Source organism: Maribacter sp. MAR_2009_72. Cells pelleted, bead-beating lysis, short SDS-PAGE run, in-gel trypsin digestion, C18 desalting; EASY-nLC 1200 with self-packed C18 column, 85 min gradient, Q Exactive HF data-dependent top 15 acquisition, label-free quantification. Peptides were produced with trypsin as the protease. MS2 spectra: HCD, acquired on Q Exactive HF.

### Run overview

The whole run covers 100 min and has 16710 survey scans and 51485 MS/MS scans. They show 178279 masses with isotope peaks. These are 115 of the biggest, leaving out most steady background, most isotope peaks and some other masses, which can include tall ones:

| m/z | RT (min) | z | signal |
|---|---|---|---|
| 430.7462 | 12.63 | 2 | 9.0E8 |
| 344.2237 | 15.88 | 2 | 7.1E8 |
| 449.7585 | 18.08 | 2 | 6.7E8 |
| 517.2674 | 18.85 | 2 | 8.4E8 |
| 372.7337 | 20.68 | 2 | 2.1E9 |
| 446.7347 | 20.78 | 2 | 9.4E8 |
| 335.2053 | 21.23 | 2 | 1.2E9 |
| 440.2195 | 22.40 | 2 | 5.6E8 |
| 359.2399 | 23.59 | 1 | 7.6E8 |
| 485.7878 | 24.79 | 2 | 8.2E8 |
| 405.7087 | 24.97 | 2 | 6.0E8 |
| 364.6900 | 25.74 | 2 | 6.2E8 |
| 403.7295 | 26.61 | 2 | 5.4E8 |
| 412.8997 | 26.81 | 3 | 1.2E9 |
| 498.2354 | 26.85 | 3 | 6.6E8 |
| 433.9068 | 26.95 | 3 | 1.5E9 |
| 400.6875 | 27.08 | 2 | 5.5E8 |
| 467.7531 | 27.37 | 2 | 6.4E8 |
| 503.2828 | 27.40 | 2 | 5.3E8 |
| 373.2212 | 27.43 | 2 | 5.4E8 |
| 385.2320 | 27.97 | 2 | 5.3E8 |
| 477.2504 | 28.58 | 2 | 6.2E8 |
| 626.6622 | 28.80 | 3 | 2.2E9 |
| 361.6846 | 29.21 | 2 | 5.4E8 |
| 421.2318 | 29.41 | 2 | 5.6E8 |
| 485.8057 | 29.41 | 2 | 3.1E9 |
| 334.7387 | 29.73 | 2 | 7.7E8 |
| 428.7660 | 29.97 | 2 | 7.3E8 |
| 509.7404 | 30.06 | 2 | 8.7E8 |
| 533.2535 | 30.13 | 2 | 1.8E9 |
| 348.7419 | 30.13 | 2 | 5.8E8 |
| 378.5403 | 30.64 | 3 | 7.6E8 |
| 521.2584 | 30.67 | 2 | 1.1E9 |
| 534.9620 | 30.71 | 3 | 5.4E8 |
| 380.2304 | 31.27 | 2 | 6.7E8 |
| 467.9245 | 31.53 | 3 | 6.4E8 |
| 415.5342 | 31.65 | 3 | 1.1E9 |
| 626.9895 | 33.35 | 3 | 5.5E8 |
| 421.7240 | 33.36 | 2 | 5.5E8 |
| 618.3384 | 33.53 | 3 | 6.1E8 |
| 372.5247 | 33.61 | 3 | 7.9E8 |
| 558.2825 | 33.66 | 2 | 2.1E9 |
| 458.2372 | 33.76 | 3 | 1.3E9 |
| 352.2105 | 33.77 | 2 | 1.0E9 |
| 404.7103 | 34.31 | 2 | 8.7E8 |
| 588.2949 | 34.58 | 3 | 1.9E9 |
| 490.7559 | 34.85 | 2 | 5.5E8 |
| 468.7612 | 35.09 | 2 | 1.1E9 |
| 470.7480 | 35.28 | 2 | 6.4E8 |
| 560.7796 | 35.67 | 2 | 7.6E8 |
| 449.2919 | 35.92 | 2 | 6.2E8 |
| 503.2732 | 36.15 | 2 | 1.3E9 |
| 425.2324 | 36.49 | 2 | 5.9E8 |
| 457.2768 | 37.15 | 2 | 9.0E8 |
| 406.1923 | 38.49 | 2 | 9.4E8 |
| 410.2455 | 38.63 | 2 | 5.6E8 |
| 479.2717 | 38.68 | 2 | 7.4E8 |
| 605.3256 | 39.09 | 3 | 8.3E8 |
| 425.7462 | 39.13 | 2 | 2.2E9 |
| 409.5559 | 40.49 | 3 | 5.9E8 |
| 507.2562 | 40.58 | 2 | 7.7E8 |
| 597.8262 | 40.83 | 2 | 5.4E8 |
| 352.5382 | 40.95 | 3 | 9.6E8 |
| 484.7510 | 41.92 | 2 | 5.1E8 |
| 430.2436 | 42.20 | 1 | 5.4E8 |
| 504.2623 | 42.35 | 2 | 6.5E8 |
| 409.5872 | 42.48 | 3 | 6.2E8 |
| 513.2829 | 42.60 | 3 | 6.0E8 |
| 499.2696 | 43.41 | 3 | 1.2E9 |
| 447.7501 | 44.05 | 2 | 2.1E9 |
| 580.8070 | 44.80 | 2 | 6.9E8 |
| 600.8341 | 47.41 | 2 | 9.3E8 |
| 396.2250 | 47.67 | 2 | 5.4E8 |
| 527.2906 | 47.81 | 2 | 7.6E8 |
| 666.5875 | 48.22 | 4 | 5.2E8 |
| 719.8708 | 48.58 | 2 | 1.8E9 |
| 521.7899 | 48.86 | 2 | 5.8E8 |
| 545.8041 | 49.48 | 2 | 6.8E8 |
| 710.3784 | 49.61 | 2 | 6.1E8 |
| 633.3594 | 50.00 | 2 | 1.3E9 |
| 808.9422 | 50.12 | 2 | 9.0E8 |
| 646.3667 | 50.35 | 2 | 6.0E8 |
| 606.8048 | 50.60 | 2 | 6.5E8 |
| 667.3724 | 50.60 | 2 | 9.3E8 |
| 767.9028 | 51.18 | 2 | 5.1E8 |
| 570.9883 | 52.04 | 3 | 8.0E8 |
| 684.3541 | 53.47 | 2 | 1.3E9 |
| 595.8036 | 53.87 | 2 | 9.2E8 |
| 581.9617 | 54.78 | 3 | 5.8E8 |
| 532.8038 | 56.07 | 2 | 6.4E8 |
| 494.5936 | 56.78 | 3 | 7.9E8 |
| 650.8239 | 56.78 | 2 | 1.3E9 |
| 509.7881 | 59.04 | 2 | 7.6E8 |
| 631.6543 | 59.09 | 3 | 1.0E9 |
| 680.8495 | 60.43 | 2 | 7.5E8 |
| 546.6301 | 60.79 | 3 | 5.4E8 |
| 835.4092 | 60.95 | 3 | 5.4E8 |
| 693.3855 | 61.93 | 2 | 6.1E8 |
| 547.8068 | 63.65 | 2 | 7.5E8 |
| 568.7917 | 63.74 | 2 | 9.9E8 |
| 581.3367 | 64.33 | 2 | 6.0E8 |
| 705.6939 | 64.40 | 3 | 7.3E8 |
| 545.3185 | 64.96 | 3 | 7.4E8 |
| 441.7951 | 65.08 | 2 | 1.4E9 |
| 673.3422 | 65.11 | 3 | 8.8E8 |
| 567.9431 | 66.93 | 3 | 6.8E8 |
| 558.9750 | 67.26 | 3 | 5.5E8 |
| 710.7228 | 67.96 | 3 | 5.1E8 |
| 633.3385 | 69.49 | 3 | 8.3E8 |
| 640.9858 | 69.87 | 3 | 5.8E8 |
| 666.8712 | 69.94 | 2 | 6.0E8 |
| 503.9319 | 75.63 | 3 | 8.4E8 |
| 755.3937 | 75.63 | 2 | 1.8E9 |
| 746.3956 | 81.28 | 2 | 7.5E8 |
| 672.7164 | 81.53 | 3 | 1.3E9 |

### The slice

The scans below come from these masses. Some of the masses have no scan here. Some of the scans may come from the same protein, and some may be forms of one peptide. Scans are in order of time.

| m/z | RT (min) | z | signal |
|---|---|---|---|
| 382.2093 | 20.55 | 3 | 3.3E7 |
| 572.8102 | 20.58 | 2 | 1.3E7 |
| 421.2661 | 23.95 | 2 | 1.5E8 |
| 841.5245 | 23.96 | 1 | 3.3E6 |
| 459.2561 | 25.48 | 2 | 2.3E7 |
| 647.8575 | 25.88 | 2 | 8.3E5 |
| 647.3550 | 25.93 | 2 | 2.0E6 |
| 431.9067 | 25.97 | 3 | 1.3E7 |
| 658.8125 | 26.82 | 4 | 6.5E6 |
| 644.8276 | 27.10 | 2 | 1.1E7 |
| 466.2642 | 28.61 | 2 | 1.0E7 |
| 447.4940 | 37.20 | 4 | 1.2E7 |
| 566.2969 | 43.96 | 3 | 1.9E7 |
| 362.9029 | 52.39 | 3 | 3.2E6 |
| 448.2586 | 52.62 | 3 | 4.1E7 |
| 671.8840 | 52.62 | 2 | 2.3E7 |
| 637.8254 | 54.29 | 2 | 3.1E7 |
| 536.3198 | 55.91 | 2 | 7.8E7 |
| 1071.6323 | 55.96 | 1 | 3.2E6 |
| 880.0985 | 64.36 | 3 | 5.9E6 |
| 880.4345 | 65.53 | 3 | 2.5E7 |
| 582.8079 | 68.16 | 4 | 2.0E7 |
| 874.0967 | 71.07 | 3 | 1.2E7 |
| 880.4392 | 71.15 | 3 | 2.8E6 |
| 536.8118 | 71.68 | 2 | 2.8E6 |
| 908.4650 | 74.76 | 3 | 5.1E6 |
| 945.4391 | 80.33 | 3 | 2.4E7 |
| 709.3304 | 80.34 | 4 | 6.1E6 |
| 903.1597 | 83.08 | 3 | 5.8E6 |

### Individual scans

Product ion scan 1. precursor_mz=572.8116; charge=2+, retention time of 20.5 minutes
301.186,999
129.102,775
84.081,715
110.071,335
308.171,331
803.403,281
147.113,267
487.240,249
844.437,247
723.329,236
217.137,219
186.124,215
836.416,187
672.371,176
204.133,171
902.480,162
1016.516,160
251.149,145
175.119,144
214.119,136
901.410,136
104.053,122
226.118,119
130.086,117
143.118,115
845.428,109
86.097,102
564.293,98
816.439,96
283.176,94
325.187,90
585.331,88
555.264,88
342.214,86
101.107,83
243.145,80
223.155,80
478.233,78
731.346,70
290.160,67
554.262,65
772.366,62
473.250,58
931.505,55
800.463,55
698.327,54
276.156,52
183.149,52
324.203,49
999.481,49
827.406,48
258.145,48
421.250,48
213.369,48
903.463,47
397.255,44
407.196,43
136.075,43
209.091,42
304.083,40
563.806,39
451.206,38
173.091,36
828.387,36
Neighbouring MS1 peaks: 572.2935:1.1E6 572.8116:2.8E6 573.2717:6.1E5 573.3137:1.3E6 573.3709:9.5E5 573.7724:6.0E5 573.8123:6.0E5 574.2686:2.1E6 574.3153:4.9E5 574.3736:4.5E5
Annotated peaks: immonium K-NH3 = 84.08; immonium L/I = 86.10; a1 = 101.11; immonium M = 104.05; y1-H2O = 129.10; y1-NH3 = 130.09; y1 = 147.11; y2-H2O = 186.12; y2 = 204.13; internal NV = 214.12; b2-NH3 = 226.12; b2 = 243.15; y3-H2O = 283.18; y3 = 301.19; b3-H2O = 324.20; b3-NH3 = 325.19; b3 = 342.21; b4 = 473.25; parent-H2O^2 = 563.81; parent-NH3^2 = 564.29; y7 = 585.33; y8 = 672.37; b8 = 731.35; y9 = 803.40; a9 = 816.44; b9-NH3 = 827.41; b9 = 844.44; y10 = 902.48; y11-NH3 = 999.48; y11 = 1016.52
Proposed sequence: KNVMSGGGLPGK (0.99)

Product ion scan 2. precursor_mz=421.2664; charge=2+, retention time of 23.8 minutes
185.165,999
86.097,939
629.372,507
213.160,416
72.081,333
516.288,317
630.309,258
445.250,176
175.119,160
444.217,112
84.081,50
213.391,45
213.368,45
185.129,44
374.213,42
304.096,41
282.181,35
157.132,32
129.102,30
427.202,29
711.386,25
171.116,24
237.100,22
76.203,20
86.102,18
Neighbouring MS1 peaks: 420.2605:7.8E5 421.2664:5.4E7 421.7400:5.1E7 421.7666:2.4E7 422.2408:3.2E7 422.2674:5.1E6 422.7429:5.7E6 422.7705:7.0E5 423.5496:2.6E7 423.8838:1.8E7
Annotated peaks: immonium V = 72.08; immonium L/I = 86.10; internal LA-CO = 157.13; y1 = 175.12; internal LA = 185.13; a2 = 185.17; b2 = 213.16; y3 = 374.21; y4 = 445.25; y5 = 516.29; y6 = 629.37
Proposed sequence: VILAAQAR (0.99)

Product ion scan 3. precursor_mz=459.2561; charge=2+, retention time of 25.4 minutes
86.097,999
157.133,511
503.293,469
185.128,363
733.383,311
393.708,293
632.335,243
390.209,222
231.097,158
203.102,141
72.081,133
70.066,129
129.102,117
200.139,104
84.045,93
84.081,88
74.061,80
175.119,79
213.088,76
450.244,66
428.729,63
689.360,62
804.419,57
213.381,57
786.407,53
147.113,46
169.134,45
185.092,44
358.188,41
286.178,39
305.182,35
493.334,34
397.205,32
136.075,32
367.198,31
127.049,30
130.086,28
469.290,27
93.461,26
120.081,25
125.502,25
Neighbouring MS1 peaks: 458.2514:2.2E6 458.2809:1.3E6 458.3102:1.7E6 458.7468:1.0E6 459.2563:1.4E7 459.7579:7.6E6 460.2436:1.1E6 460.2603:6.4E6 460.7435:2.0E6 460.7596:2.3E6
Annotated peaks: immonium T = 74.06; immonium E-H2O = 84.05; immonium L/I = 86.10; a2 = 157.13; y1 = 175.12; b2 = 185.13; internal TE-CO = 203.10; internal TE-H2O = 213.09; internal TE = 231.10; b3 = 286.18; y6-H2O^2 = 358.19; y6^2 = 367.20; y3 = 390.21; y7-H2O^2 = 393.71; b4-H2O = 397.21; y4 = 503.29; y5 = 632.34; y6 = 733.38; y7-H2O = 786.41; y7 = 804.42
Proposed sequence: LATELTNR (0.70); or IATELTNR (0.30)

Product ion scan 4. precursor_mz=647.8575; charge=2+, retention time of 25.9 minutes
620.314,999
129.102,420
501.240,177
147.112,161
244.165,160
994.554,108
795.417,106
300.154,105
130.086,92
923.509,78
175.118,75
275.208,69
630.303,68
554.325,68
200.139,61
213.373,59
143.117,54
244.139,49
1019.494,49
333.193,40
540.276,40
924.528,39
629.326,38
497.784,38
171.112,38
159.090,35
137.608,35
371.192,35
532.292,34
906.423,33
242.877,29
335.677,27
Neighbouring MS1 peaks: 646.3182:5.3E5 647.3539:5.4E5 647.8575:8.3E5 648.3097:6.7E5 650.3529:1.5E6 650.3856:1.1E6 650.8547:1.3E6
Annotated peaks: y1-H2O = 129.10; y1-NH3 = 130.09; y1 = 147.11; y2 = 275.21; b3 = 300.15; b4 = 371.19; y8^2 = 497.78; y9^2 = 554.33; y6 = 795.42; b8 = 906.42; y7 = 923.51; y8 = 994.55; b9 = 1019.49
Proposed sequence: ADIAKYDELKK selected as M+1 (0.99)

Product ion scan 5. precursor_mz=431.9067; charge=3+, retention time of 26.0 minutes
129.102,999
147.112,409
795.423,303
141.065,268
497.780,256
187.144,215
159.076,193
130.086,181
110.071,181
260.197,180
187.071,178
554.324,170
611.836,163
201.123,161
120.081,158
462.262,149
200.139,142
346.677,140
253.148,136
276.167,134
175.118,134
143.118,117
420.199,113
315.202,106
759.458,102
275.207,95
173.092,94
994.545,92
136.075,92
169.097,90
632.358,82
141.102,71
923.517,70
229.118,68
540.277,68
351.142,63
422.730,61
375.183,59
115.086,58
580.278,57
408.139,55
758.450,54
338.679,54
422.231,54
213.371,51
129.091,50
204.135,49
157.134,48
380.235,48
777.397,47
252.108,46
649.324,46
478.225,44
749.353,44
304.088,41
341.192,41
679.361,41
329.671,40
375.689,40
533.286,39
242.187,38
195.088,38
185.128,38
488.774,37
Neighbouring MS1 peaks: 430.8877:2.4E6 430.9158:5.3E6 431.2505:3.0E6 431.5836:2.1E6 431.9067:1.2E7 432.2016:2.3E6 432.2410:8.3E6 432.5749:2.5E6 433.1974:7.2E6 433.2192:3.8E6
Annotated peaks: y1-H2O = 129.10; y1-NH3 = 130.09; immonium Y = 136.08; y1 = 147.11; a2 = 159.08; b2 = 187.07; y2 = 275.21; internal YDE = 408.14; y7^2 = 462.26; internal AKYD = 478.23; y8-H2O^2 = 488.77; y8^2 = 497.78; y9^2 = 554.32; y10^2 = 611.84; y5 = 632.36; y6 = 795.42; y7 = 923.52; y8 = 994.55
Proposed sequence: ADIAKYDELKK (0.99)

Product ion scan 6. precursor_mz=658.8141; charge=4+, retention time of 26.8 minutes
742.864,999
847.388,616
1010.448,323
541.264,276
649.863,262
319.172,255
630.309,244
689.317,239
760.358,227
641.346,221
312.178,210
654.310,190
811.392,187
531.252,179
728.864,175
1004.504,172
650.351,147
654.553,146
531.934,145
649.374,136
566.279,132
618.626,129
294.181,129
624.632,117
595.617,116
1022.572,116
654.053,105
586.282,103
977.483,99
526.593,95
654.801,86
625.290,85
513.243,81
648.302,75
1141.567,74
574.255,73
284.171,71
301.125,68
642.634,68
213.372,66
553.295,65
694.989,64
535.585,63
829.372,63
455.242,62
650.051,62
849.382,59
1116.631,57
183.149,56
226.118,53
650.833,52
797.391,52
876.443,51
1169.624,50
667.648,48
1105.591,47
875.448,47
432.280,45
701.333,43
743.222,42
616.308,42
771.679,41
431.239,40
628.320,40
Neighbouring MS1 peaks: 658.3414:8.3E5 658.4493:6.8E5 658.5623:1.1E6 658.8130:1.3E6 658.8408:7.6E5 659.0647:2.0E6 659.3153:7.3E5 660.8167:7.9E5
Annotated peaks: internal PQ = 226.12; y3 = 319.17; y5-H2O = 513.24; y5 = 531.25; b14^3 = 541.26; b9^2 = 566.28; y11^2 = 574.26; b10-NH3^2 = 586.28; b15^3 = 595.62; b16^3 = 624.63; b11^2 = 630.31; b17^3 = 648.30; parent-H2O^4 = 654.05; parent-NH3^4 = 654.31; y7 = 689.32; b13^2 = 742.86; y8 = 760.36; b21^3 = 771.68; b14^2 = 811.39; y9-H2O = 829.37; y9 = 847.39; y10 = 1010.45
Proposed sequence: RVEAFREQDGAPQHYSAGTPDGSR selected as M+1 (0.90)

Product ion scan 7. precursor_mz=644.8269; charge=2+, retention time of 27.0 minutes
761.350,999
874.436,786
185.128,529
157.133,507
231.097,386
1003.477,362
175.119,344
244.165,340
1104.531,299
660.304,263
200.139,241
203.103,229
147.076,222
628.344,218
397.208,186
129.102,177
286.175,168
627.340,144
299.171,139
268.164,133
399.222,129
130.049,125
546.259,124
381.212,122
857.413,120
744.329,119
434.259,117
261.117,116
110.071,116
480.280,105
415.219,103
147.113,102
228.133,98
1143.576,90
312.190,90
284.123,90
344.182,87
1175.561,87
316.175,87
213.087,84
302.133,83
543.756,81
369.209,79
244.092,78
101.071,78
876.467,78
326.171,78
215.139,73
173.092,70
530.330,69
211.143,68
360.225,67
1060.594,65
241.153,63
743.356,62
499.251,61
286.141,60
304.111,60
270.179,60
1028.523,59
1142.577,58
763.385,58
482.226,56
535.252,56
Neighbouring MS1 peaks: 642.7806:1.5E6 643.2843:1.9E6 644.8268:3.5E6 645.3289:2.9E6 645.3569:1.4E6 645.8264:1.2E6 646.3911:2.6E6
Annotated peaks: immonium Q = 101.07; y1-NH3 = 130.05; y1 = 147.08; a2 = 157.13; internal AT = 173.09; b2 = 185.13; internal TE-CO = 203.10; internal TE-H2O = 213.09; internal LT = 215.14; internal TE = 231.10; y2-NH3 = 244.09; y2 = 261.12; b3-H2O = 268.16; internal ATE-H2O = 284.12; b3 = 286.18; internal ATE = 302.13; internal TEL-H2O = 326.17; internal TEL = 344.18; b4-H2O = 397.21; b4 = 415.22; y9-H2O^2 = 543.76; y4 = 546.26; y5 = 660.30; y6-NH3 = 744.33; y6 = 761.35; y7-NH3 = 857.41; y7 = 874.44; y8 = 1003.48; y9 = 1104.53; b10 = 1142.58; y10 = 1175.56
Proposed sequence: LATELTNRENQ (0.70); or IATELTNRENQ (0.30)
Probable second peptide in the scan: NIAIIAHVDHGK, 2+, precursor 644.36. Ions: y1 = 147.11; b2 = 228.13; b3 = 299.17; y7 = 763.39; y8 = 876.47; y10 = 1060.59

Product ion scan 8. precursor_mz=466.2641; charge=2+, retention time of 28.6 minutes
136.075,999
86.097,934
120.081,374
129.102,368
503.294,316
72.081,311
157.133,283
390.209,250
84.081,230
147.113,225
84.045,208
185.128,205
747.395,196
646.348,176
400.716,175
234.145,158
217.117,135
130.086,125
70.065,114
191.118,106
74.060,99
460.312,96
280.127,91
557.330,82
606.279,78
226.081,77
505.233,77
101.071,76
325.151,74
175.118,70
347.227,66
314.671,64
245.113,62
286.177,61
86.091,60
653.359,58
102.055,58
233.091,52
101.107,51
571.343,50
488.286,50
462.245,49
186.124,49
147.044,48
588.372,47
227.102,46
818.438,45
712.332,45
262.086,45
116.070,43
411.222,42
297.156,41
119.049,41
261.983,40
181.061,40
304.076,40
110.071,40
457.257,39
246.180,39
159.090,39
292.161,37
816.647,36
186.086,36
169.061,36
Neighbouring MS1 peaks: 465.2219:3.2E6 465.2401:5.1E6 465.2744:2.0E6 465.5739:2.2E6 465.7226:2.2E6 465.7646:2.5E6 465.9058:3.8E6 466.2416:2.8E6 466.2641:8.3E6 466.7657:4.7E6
Annotated peaks: immonium T = 74.06; immonium L/I = 86.10; a2 = 157.13; y1 = 175.12; b2 = 185.13; b3 = 286.18; y5-H2O^2 = 314.67; y3 = 390.21; y7-H2O^2 = 400.72; b4-H2O = 411.22; parent-H2O^2 = 457.26; y4 = 503.29; y5 = 646.35; y6 = 747.40; y7 = 818.44
Proposed sequence: IATE[Methyl]LTNR (0.45); or LATE[Methyl]LTNR (0.45)

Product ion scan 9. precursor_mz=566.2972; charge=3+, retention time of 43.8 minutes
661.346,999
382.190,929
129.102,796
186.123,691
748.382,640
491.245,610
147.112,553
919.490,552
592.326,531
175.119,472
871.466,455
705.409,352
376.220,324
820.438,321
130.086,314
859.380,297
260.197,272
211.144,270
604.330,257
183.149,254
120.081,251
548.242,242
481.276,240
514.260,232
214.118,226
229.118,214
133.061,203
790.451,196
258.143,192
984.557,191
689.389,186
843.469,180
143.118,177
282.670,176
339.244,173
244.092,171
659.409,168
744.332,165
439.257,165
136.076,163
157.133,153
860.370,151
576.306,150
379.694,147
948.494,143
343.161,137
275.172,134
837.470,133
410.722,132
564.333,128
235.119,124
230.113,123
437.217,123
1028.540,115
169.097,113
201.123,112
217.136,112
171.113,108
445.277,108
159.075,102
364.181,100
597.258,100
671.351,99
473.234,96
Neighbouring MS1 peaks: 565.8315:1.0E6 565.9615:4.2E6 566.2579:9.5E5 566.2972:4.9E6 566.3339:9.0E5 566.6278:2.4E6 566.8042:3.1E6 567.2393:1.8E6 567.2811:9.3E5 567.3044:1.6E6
Annotated peaks: y1-H2O = 129.10; y1-NH3 = 130.09; internal GI-CO = 143.12; y1 = 147.11; internal GI = 171.11; internal PI-CO = 183.15; internal ID-CO = 201.12; internal PI = 211.14; a2 = 217.14; internal ID = 229.12; internal TQ = 230.11; internal HP = 235.12; internal DQ = 244.09; y2-NH3 = 258.14; y2 = 275.17; b3-H2O = 364.18; y3 = 376.22; b3 = 382.19; b7^2 = 410.72; internal PIID = 439.26; y4-H2O = 473.23; y4 = 491.25; a5 = 564.33; b5 = 592.33; y5 = 604.33; y6 = 661.35; b6 = 705.41; y7 = 748.38; b7 = 820.44; b8 = 948.49
Proposed sequence: MLHPIIDQSGIDTQK selected as M+1 (0.99)

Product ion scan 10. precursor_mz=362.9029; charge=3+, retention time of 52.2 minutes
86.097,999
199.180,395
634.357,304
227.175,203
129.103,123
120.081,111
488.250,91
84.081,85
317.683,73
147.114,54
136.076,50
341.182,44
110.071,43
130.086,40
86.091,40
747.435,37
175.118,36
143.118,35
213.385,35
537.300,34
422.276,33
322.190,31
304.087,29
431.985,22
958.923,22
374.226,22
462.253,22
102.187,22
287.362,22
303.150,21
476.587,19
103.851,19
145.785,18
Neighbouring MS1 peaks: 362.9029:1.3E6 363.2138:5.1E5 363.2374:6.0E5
Annotated peaks: immonium K-NH3 = 84.08; immonium L/I = 86.10; immonium F = 120.08; y1-H2O = 129.10; y1-NH3 = 130.09; y1 = 147.11; a2 = 199.18; b2 = 227.18; y5^2 = 317.68; internal PDK = 341.18; y6^2 = 374.23; y3 = 422.28; internal PDKF = 488.25; y4 = 537.30; y5 = 634.36; y6 = 747.44
Proposed sequence: LLLIPDKFK (0.95); or LLIIPDKFK (0.05)

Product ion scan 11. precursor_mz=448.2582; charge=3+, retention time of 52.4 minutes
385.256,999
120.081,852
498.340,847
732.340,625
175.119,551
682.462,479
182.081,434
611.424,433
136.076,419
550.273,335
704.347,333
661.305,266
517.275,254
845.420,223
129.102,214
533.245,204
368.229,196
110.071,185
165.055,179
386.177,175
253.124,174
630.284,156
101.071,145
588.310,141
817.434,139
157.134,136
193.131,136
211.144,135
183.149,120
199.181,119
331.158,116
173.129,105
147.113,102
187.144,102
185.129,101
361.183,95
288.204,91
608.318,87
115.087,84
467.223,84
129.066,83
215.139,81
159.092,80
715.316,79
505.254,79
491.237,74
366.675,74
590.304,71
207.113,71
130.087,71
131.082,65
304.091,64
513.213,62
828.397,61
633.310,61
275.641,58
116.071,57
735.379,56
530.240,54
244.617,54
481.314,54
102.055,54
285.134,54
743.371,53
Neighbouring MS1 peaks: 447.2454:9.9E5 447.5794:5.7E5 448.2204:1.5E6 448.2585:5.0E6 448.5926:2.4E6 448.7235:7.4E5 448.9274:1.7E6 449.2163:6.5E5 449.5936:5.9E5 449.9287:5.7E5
Annotated peaks: immonium Q = 101.07; immonium F = 120.08; internal AI-CO = 157.13; y1 = 175.12; internal LP-CO = 183.15; internal AI = 185.13; y3^2 = 193.13; internal LP = 211.14; y2 = 288.20; b5^2 = 331.16; b6^2 = 366.68; y3-NH3 = 368.23; y3 = 385.26; b3 = 386.18; y4-NH3 = 481.31; y4 = 498.34; a4 = 505.25; b4 = 533.25; y5 = 611.42; a5 = 633.31; b5 = 661.31; y6 = 682.46; a6 = 704.35; b6-NH3 = 715.32; b6 = 732.34; a7 = 817.43; b7-NH3 = 828.40; b7 = 845.42
Proposed sequence: DRNFQAILPLR (0.99)

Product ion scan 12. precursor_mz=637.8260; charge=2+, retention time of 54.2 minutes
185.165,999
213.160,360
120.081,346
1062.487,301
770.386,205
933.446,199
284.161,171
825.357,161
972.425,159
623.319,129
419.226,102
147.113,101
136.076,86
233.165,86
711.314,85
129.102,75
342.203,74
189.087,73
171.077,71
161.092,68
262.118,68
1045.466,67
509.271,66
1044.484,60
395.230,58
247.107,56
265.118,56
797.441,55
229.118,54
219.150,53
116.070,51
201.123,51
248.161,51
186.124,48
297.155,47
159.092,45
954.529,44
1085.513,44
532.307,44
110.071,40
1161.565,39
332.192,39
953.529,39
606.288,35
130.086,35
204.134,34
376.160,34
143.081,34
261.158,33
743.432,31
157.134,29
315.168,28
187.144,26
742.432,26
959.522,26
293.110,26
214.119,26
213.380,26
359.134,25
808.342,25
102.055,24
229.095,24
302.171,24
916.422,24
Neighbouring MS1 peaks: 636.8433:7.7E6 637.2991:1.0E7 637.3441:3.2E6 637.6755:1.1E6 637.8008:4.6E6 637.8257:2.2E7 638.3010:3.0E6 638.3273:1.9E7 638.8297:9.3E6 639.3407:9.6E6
Annotated peaks: immonium E = 102.06; immonium F = 120.08; y1-H2O = 129.10; y1-NH3 = 130.09; immonium Y = 136.08; y1 = 147.11; a2 = 185.17; internal VE-CO = 201.12; b2 = 213.16; internal NN = 229.10; internal VE = 229.12; y2 = 248.16; internal FN = 262.12; b3 = 342.20; internal FNN = 376.16; y3 = 395.23; y4 = 509.27; y5-NH3 = 606.29; y5 = 623.32; y6 = 770.39; y7-NH3 = 916.42; y7 = 933.45; y8-H2O = 1044.48; y8-NH3 = 1045.47; y8 = 1062.49; y9 = 1161.57
Proposed sequence: LVEYFNNFTK (0.99)

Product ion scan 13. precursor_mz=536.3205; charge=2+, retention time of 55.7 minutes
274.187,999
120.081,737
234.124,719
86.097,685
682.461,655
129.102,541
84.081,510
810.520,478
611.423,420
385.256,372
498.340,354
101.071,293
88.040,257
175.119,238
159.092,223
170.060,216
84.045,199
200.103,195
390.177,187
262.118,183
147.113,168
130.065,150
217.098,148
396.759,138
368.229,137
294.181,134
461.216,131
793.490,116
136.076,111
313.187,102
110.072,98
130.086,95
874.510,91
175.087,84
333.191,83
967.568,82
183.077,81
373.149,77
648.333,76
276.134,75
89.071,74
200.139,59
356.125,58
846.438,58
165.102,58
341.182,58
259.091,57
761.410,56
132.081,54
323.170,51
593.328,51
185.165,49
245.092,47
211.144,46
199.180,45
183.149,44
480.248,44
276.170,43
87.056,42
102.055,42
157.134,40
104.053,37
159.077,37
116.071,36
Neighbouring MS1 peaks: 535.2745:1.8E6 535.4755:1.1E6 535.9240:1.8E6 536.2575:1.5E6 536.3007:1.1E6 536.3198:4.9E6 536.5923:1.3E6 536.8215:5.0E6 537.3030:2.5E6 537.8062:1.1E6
Compared with scan 11, the neutral mass is about 271.13 Da lighter. Shared peaks include that scan's y1, y3, y4, y5 and y6. Shifted by that mass: scan 11's b4 to 262.12 (b2 here), b5 to 390.18 (b3 here), b6 to 461.22 (b4 here).
Annotated peaks: immonium Q-NH3 = 84.05; immonium L/I = 86.10; a1 = 87.06; immonium Q = 101.07; immonium F = 120.08; y1 = 175.12; internal LP-CO = 183.15; internal QA = 200.10; internal LP = 211.14; a2 = 234.12; b2-NH3 = 245.09; b2 = 262.12; internal FQ = 276.13; internal QAI = 313.19; y3-NH3 = 368.23; b3-NH3 = 373.15; y3 = 385.26; b3 = 390.18; b4 = 461.22; y4 = 498.34; y5 = 611.42; y6 = 682.46; y7-NH3 = 793.49; y7 = 810.52
Proposed sequence: NFQAILPLR (0.99)

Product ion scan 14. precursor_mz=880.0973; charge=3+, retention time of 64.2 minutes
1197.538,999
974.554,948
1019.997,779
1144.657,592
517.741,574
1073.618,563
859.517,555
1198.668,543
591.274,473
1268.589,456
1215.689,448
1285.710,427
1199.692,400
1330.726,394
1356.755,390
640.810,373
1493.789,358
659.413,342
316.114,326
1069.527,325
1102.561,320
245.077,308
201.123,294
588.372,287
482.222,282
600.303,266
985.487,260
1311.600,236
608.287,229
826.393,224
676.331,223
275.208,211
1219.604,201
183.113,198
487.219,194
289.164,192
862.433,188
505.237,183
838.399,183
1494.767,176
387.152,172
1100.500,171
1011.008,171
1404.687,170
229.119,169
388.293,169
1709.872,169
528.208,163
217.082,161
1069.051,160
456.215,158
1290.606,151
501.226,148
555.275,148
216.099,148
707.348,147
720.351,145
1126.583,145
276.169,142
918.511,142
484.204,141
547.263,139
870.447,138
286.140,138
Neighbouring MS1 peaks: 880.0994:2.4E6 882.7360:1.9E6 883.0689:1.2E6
Annotated peaks: a2 = 201.12; internal TN = 216.10; internal SE = 217.08; b2 = 229.12; y2 = 275.21; b3 = 286.14; y3 = 388.29; b5-NH3 = 484.20; b5 = 501.23; y5 = 588.37; b6 = 600.30; y6 = 659.41; y8 = 859.52; y9 = 974.55; y20-H2O^2 = 1011.01; y20^2 = 1020.00; y21^2 = 1069.53; y10 = 1073.62; y11 = 1144.66; y12-NH3 = 1198.67; y12 = 1215.69; y13 = 1330.73; y14 = 1493.79; y16 = 1709.87
Proposed sequence: LN[Deamidated]GTNVGGNTSEYDAAVDSLAAEIKK (0.98)

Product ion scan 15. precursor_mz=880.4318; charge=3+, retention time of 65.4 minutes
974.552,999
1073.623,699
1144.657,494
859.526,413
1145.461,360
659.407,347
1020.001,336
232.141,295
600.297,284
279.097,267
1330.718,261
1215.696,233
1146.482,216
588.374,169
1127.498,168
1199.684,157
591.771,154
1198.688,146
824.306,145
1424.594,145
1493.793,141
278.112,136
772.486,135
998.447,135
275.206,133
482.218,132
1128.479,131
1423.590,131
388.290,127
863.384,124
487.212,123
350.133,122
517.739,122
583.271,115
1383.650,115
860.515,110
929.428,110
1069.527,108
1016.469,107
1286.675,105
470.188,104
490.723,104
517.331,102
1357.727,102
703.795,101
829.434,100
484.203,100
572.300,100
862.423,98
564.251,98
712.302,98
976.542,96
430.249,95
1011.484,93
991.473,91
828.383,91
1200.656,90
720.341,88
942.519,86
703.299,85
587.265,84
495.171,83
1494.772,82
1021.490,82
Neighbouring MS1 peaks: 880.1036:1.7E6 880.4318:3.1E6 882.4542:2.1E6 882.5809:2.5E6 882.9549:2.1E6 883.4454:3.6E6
Annotated peaks: y2 = 275.21; internal YD = 279.10; internal YDA = 350.13; y3 = 388.29; b5-NH3 = 484.20; internal SEYD = 495.17; y4 = 517.33; a6 = 572.30; b6-NH3 = 583.27; y5 = 588.37; b6 = 600.30; y6 = 659.41; y7 = 772.49; b9 = 828.38; y8 = 859.53; b10 = 929.43; y9 = 974.55; y19^2 = 991.47; b11-H2O = 998.45; y20-NH3^2 = 1011.48; b11 = 1016.47; y20^2 = 1020.00; y21^2 = 1069.53; y10 = 1073.62; b12-H2O = 1127.50; b12-NH3 = 1128.48; y11 = 1144.66; y12-NH3 = 1198.69; y12-NH3 13C = 1199.68; y12 = 1215.70; y13 = 1330.72; b14 = 1423.59; b14 13C = 1424.59; y14 = 1493.79
Proposed sequence: LN[Deamidated]GTNVGGNTSEYDAAVDSLAAEIKK selected as M+1 (0.90)

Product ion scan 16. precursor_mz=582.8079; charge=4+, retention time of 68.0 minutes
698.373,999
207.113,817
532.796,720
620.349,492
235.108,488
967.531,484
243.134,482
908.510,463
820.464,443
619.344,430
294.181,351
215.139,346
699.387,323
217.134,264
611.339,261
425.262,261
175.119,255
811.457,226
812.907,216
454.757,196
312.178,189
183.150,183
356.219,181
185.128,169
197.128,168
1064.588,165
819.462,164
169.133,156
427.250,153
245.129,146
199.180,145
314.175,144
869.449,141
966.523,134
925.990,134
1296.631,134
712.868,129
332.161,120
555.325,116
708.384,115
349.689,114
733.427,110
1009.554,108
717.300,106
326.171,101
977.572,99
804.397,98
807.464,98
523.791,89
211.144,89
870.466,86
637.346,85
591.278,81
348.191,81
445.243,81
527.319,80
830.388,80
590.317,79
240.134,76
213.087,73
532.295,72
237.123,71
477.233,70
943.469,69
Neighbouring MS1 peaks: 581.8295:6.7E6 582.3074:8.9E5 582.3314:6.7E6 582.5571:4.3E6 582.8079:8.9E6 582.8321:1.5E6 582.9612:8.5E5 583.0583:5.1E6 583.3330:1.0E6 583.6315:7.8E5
Annotated peaks: y1 = 175.12; internal PI-CO = 183.15; internal AL = 185.13; a2 = 207.11; internal PI = 211.14; internal LE-CO = 215.14; b2 = 235.11; internal LE = 243.13; y2 = 312.18; b3 = 348.19; y5^2 = 349.69; internal LEL = 356.22; y3 = 425.26; y7^2 = 454.76; b4 = 477.23; b5 = 590.32; y4 = 611.34; y5 = 698.37; y12^2 = 712.87; y14-NH3^2 = 804.40; y6 = 811.46; y14^2 = 812.91; y15^2 = 869.45; y7 = 908.51; y16^2 = 925.99; b17-NH3^2 = 943.47; y8 = 1009.55; y11 = 1296.63
Proposed sequence: YALELIAEKGDDTPISWLHR selected as M+1 (0.99)

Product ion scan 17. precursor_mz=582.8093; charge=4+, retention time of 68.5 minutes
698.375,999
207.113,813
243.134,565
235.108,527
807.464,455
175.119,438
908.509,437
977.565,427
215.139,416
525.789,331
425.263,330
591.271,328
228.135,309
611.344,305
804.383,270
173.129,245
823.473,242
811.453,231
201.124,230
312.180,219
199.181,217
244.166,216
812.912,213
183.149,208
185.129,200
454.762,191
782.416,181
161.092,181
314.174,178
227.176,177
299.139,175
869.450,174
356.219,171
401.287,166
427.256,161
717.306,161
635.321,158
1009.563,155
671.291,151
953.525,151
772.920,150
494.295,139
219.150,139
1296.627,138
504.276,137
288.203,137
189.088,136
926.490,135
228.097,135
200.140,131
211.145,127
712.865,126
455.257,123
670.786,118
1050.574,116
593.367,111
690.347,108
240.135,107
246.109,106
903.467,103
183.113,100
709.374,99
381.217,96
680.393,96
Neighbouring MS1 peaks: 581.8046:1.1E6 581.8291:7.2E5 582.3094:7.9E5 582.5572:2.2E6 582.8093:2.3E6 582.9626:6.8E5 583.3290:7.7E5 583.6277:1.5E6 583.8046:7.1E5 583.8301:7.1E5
Annotated peaks: y1 = 175.12; a2 = 207.11; b2 = 235.11; y2 = 312.18; internal ALE = 314.17; internal LEL = 356.22; y3 = 425.26; internal ALEL = 427.26; y7^2 = 454.76; y4 = 611.34; y5 = 698.38; y12^2 = 712.87; y14-NH3^2 = 804.38; y6 = 811.45; y14^2 = 812.91; y15^2 = 869.45; y7 = 908.51; y8 = 1009.56; y11 = 1296.63
Proposed sequence: YALELIAEKGDDTPISWLHR selected as M+1 (0.99)

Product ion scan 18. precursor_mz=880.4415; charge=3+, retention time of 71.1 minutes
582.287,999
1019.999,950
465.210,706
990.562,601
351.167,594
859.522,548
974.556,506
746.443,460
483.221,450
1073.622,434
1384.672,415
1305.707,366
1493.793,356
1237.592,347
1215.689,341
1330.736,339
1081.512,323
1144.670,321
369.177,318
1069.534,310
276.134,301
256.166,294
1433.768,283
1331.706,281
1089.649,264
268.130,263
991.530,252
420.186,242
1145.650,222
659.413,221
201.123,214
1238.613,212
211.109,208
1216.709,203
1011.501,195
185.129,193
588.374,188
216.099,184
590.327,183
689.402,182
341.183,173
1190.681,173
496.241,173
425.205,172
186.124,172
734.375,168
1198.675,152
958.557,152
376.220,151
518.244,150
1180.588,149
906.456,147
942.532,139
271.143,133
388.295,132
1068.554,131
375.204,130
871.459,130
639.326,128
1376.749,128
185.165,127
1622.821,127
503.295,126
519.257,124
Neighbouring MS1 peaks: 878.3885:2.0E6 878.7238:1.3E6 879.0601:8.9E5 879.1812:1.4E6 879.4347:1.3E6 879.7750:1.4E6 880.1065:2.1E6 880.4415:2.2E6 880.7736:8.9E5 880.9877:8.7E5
Annotated peaks: internal LA = 185.13; internal SL = 201.12; b2-NH3 = 211.11; internal TN = 216.10; internal LAA = 256.17; b3-NH3 = 268.13; internal NVG = 271.14; b4-NH3 = 369.18; y3 = 388.30; b5-NH3 = 483.22; b6-NH3 = 582.29; y5 = 588.37; y6 = 659.41; y8 = 859.52; y9 = 974.56; y20-NH3^2 = 1011.50; y20^2 = 1020.00; y21^2 = 1069.53; y10 = 1073.62; y11 = 1144.67; y12-NH3 = 1198.68; y12 = 1215.69; b25-NH3^2 = 1237.59; y13 = 1330.74; y14 = 1493.79; y15 = 1622.82
Proposed sequence: LNGTNVGGNTSEYDAAVDSLAAEIKK selected as M+2 (0.85); or LN[Deamidated]GTNVGGNTSEYDAAVDSLAAEIKK selected as M+1 (0.10)

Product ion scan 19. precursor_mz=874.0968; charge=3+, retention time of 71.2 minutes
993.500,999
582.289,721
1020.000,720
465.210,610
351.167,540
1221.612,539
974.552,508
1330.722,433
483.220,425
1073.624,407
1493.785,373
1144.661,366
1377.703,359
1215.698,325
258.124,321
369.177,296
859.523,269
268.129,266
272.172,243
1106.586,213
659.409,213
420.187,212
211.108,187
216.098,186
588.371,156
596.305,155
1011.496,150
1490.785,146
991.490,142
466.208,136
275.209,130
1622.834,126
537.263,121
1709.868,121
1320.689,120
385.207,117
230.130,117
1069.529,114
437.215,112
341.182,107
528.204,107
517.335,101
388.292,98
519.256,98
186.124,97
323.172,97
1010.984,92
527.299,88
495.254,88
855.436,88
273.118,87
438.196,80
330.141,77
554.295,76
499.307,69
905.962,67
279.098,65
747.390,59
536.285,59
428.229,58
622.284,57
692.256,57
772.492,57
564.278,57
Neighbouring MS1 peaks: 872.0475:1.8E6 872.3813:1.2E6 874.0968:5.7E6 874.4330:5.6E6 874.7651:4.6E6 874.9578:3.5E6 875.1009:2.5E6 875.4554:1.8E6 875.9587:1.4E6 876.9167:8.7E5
Relative to scan 14, this peptide measures about 18.00 Da lighter. Recurring here: scan 14's y10, y11, y12, y13, y14, y16, y20^2 and y21^2. Shifted by that mass: scan 14's b5 to 483.22, b6 to 582.29.
Annotated peaks: b2 = 211.11; internal TN = 216.10; b3 = 268.13; internal GTN = 273.12; y2 = 275.21; internal YD = 279.10; internal GGNT = 330.14; a4 = 341.18; b4-H2O = 351.17; b4 = 369.18; internal LAAE = 385.21; y3 = 388.29; b5-H2O = 465.21; b5 = 483.22; y4 = 517.34; a6 = 554.30; b6-H2O = 564.28; b6 = 582.29; y5 = 588.37; b7-NH3 = 622.28; y6 = 659.41; y14^2 = 747.39; y7 = 772.49; y16^2 = 855.44; y8 = 859.52; y17^2 = 905.96; y9 = 974.55; y19^2 = 991.49; y20-NH3^2 = 1011.50; y20^2 = 1020.00; y21^2 = 1069.53; y10 = 1073.62; y11 = 1144.66; y12 = 1215.70; y13 = 1330.72; y14 = 1493.79; y15 = 1622.83; y16 = 1709.87
Proposed sequence: LN[Ammonia-loss]GTNVGGNTSEYDAAVDSLAAEIKK (0.70); or none of these (0.30)

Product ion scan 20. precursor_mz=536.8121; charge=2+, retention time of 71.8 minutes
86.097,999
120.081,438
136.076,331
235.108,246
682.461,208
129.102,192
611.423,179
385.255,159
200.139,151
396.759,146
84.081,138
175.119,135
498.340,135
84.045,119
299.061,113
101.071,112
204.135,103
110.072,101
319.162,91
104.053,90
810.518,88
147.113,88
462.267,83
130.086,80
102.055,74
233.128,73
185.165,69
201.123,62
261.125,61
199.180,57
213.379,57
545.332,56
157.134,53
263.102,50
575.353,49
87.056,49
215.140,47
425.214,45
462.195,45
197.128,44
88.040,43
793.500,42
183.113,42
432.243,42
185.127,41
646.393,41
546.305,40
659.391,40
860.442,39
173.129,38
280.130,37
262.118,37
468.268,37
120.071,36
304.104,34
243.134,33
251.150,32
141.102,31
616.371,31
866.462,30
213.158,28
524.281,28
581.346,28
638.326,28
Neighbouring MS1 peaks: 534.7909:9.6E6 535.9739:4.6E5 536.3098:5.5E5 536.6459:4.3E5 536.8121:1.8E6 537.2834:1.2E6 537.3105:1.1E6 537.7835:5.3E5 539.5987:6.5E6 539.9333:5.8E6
Relative to scan 13, this peptide measures about 0.98 Da heavier. Shared peaks include scan 13's y1, y3, y4, y5, y6 and y7. Shifted by that mass: scan 13's b2 to 263.10, b4 to 462.20.
Annotated peaks: immonium Q-NH3 = 84.05; immonium L/I = 86.10; a1 = 88.04; immonium Q = 101.07; immonium F = 120.08; internal AI-CO = 157.13; y1 = 175.12; internal AI = 185.13; a2 = 235.11; b2 = 263.10; y3 = 385.26; b4 = 462.20; y4 = 498.34; y5 = 611.42; y6 = 682.46; y7 = 810.52
Proposed sequence: N[Deamidated]FQAILPLR (0.98)

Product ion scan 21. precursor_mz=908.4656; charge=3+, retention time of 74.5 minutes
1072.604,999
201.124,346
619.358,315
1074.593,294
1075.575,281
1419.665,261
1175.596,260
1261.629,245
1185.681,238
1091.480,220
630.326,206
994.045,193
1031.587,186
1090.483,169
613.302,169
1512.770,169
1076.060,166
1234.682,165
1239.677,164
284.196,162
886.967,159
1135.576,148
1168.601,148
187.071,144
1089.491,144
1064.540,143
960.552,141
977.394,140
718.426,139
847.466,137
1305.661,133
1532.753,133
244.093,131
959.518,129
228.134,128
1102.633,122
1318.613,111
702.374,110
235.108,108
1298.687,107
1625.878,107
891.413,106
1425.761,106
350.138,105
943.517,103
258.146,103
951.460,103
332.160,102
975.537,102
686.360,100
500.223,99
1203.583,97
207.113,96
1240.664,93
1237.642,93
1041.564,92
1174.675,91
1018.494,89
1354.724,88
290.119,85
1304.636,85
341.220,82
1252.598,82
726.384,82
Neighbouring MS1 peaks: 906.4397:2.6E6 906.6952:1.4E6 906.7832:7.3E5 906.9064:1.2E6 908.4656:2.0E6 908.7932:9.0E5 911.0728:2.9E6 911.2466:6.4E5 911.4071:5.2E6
Annotated peaks: b2 = 201.12; internal GEG = 244.09; b3 = 258.15; internal PAY = 332.16; internal GEY = 350.14; y5 = 619.36; y6 = 718.43; y7 = 847.47; y16^2 = 886.97; y17^2 = 943.52; y8 = 960.55; y18^2 = 994.05; y9 = 1031.59; y19^2 = 1075.58; y10 = 1102.63; y21^2 = 1168.60; y11 = 1239.68; y23^2 = 1261.63; y12 = 1354.72; y13 = 1425.76; y14 = 1512.77; y15 = 1625.88
Proposed sequence: TVGEGEYTLFLSADHAAIEVPAYLR selected as M+1 (0.99)

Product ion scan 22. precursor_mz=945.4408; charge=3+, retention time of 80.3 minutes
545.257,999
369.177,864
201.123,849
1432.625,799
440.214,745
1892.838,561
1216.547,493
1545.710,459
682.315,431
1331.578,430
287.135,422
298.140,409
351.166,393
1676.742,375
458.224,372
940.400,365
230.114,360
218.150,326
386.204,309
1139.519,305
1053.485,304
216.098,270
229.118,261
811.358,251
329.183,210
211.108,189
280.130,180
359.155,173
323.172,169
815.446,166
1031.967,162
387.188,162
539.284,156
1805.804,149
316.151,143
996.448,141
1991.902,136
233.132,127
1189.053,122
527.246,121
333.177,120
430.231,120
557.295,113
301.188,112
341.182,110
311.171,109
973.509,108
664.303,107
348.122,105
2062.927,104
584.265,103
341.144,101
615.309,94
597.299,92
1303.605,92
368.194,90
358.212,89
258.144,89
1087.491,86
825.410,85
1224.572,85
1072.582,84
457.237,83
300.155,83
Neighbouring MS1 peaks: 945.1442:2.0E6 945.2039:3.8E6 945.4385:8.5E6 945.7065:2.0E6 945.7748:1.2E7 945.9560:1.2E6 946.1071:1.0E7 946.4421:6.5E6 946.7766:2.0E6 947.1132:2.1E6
Annotated peaks: a2 = 201.12; b2-H2O = 211.11; internal SQ = 216.10; y2 = 218.15; b2 = 229.12; internal SAA = 230.11; internal VSA = 258.14; internal SQA = 287.14; b3-H2O = 298.14; b3 = 316.15; internal VSAA = 329.18; y3 = 333.18; internal SEM = 348.12; b4-H2O = 369.18; internal AVSQ = 386.20; b4 = 387.19; a5 = 430.23; b5-H2O = 440.21; b5 = 458.22; y9^2 = 527.25; b6-H2O = 539.28; y5 = 545.26; b6 = 557.30; y6-H2O = 664.30; y6 = 682.32; y7 = 811.36; b9-H2O = 825.41; y8 = 940.40; y17^2 = 996.45; y18^2 = 1031.97; y9 = 1053.49; y19-NH3^2 = 1087.49; y20^2 = 1139.52; y21^2 = 1189.05; y10 = 1216.55; y22^2 = 1224.57; y24^2 = 1303.61; y11 = 1331.58; y12 = 1432.63; y13 = 1545.71; y14 = 1676.74; y15 = 1805.80; y16 = 1892.84; y17 = 1991.90; y18 = 2062.93
Proposed sequence: EVSAAVSQAVSEMLTDYLEEHPDDAK (0.99)

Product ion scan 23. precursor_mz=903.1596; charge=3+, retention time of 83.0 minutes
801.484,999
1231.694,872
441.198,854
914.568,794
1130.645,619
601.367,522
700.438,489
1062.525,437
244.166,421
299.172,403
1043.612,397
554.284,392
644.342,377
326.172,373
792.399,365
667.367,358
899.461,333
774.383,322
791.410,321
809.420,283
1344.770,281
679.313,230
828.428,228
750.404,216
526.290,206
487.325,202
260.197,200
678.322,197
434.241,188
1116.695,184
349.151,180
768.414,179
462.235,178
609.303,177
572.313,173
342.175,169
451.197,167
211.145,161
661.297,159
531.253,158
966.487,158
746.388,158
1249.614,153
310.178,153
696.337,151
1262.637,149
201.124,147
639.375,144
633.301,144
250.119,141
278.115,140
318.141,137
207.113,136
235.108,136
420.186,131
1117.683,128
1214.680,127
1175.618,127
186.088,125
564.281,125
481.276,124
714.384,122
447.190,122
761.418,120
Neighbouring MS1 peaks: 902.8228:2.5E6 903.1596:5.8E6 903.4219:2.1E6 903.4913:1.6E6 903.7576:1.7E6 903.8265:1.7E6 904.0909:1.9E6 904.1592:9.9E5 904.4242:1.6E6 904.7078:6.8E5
Annotated peaks: internal AN = 186.09; internal SI = 201.12; internal FS-CO = 207.11; internal IP = 211.15; internal FS = 235.11; y4^2 = 244.17; internal NY-CO = 250.12; y2 = 260.20; internal NY = 278.12; b3 = 299.17; internal PID = 326.17; internal NNL = 342.18; internal ANY = 349.15; a4 = 434.24; internal PIDD = 441.20; b4 = 462.24; y4 = 487.33; internal PIDDL = 554.28; y5 = 601.37; b5 = 609.30; internal PIDDLL = 667.37; b6-H2O = 678.32; b6-NH3 = 679.31; b6 = 696.34; y6 = 700.44; b7-H2O = 791.41; b7-NH3 = 792.40; y7 = 801.48; b7 = 809.42; y8 = 914.57; y9 = 1043.61; y10 = 1130.65; y11 = 1231.69; b11 = 1249.61; y12 = 1344.77
Proposed sequence: IANYFSIPIDDLLTSELTVNNLLK selected as M+1 (0.99)

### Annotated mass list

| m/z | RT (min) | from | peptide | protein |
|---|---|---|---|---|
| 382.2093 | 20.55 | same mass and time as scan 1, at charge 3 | KNVMSGGGLPGK | gyrB |
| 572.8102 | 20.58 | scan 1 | KNVMSGGGLPGK | gyrB |
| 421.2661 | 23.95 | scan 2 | VILAAQAR | gyrB |
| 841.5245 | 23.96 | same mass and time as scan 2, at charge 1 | VILAAQAR | gyrB |
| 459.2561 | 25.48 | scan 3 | LATELTNR (I or L uncertain) | rpmC |
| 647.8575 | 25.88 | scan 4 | ADIAKYDELKK selected as M+1 | - |
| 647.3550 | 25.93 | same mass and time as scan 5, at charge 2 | ADIAKYDELKK | - |
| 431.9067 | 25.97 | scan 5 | ADIAKYDELKK | - |
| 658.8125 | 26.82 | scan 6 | RVEAFREQDGAPQHYSAGTPDGSR selected as M+1 | - |
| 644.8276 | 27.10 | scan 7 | LATELTNRENQ (I or L uncertain) | rpmC |
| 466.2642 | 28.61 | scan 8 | IATE[Methyl]LTNR (I or L uncertain) | rpmC |
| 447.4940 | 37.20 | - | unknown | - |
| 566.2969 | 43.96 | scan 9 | MLHPIIDQSGIDTQK selected as M+1 | - |
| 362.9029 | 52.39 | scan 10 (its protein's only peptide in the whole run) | LLLIPDKFK | Glycerate kinase (A0A223V5D4) (rests on one peptide) |
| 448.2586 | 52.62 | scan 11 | DRNFQAILPLR | gyrB |
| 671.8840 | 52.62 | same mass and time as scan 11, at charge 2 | DRNFQAILPLR | gyrB |
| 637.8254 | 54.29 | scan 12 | LVEYFNNFTK | - |
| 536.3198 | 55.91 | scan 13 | NFQAILPLR | gyrB |
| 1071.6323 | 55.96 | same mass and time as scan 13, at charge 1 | NFQAILPLR | gyrB |
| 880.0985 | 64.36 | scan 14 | LN[Deamidated]GTNVGGNTSEYDAAVDSLAAEIKK | - |
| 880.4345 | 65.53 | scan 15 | LN[Deamidated]GTNVGGNTSEYDAAVDSLAAEIKK selected as M+1 | - |
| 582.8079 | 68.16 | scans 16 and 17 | YALELIAEKGDDTPISWLHR selected as M+1 | - |
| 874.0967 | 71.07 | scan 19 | LN[Ammonia-loss]GTNVGGNTSEYDAAVDSLAAEIKK (uncertain) | - |
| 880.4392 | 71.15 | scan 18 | LNGTNVGGNTSEYDAAVDSLAAEIKK selected as M+2 | - |
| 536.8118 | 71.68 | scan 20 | N[Deamidated]FQAILPLR | gyrB |
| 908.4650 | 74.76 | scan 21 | TVGEGEYTLFLSADHAAIEVPAYLR selected as M+1 | - |
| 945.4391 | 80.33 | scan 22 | EVSAAVSQAVSEMLTDYLEEHPDDAK | gyrB |
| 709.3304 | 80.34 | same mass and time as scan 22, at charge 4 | EVSAAVSQAVSEMLTDYLEEHPDDAK | gyrB |
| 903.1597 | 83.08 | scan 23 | IANYFSIPIDDLLTSELTVNNLLK selected as M+1 | - |

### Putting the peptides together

- Scans 1, 2, 11, 13, 20 and 22: 5 peptides of DNA gyrase subunit B (gyrB, A0ABY0UNN2, Maribacter dokdonensis). These scans cover residues 354-379, 385-392, 405-416 and 447-457 of its 646 residues.
- Scans 3, 7 and 8: 3 peptides of Large ribosomal subunit protein uL29 (rpmC, A0A1H4N9Y0, Maribacter dokdonensis). These scans cover residues 53-63 of its 63 residues.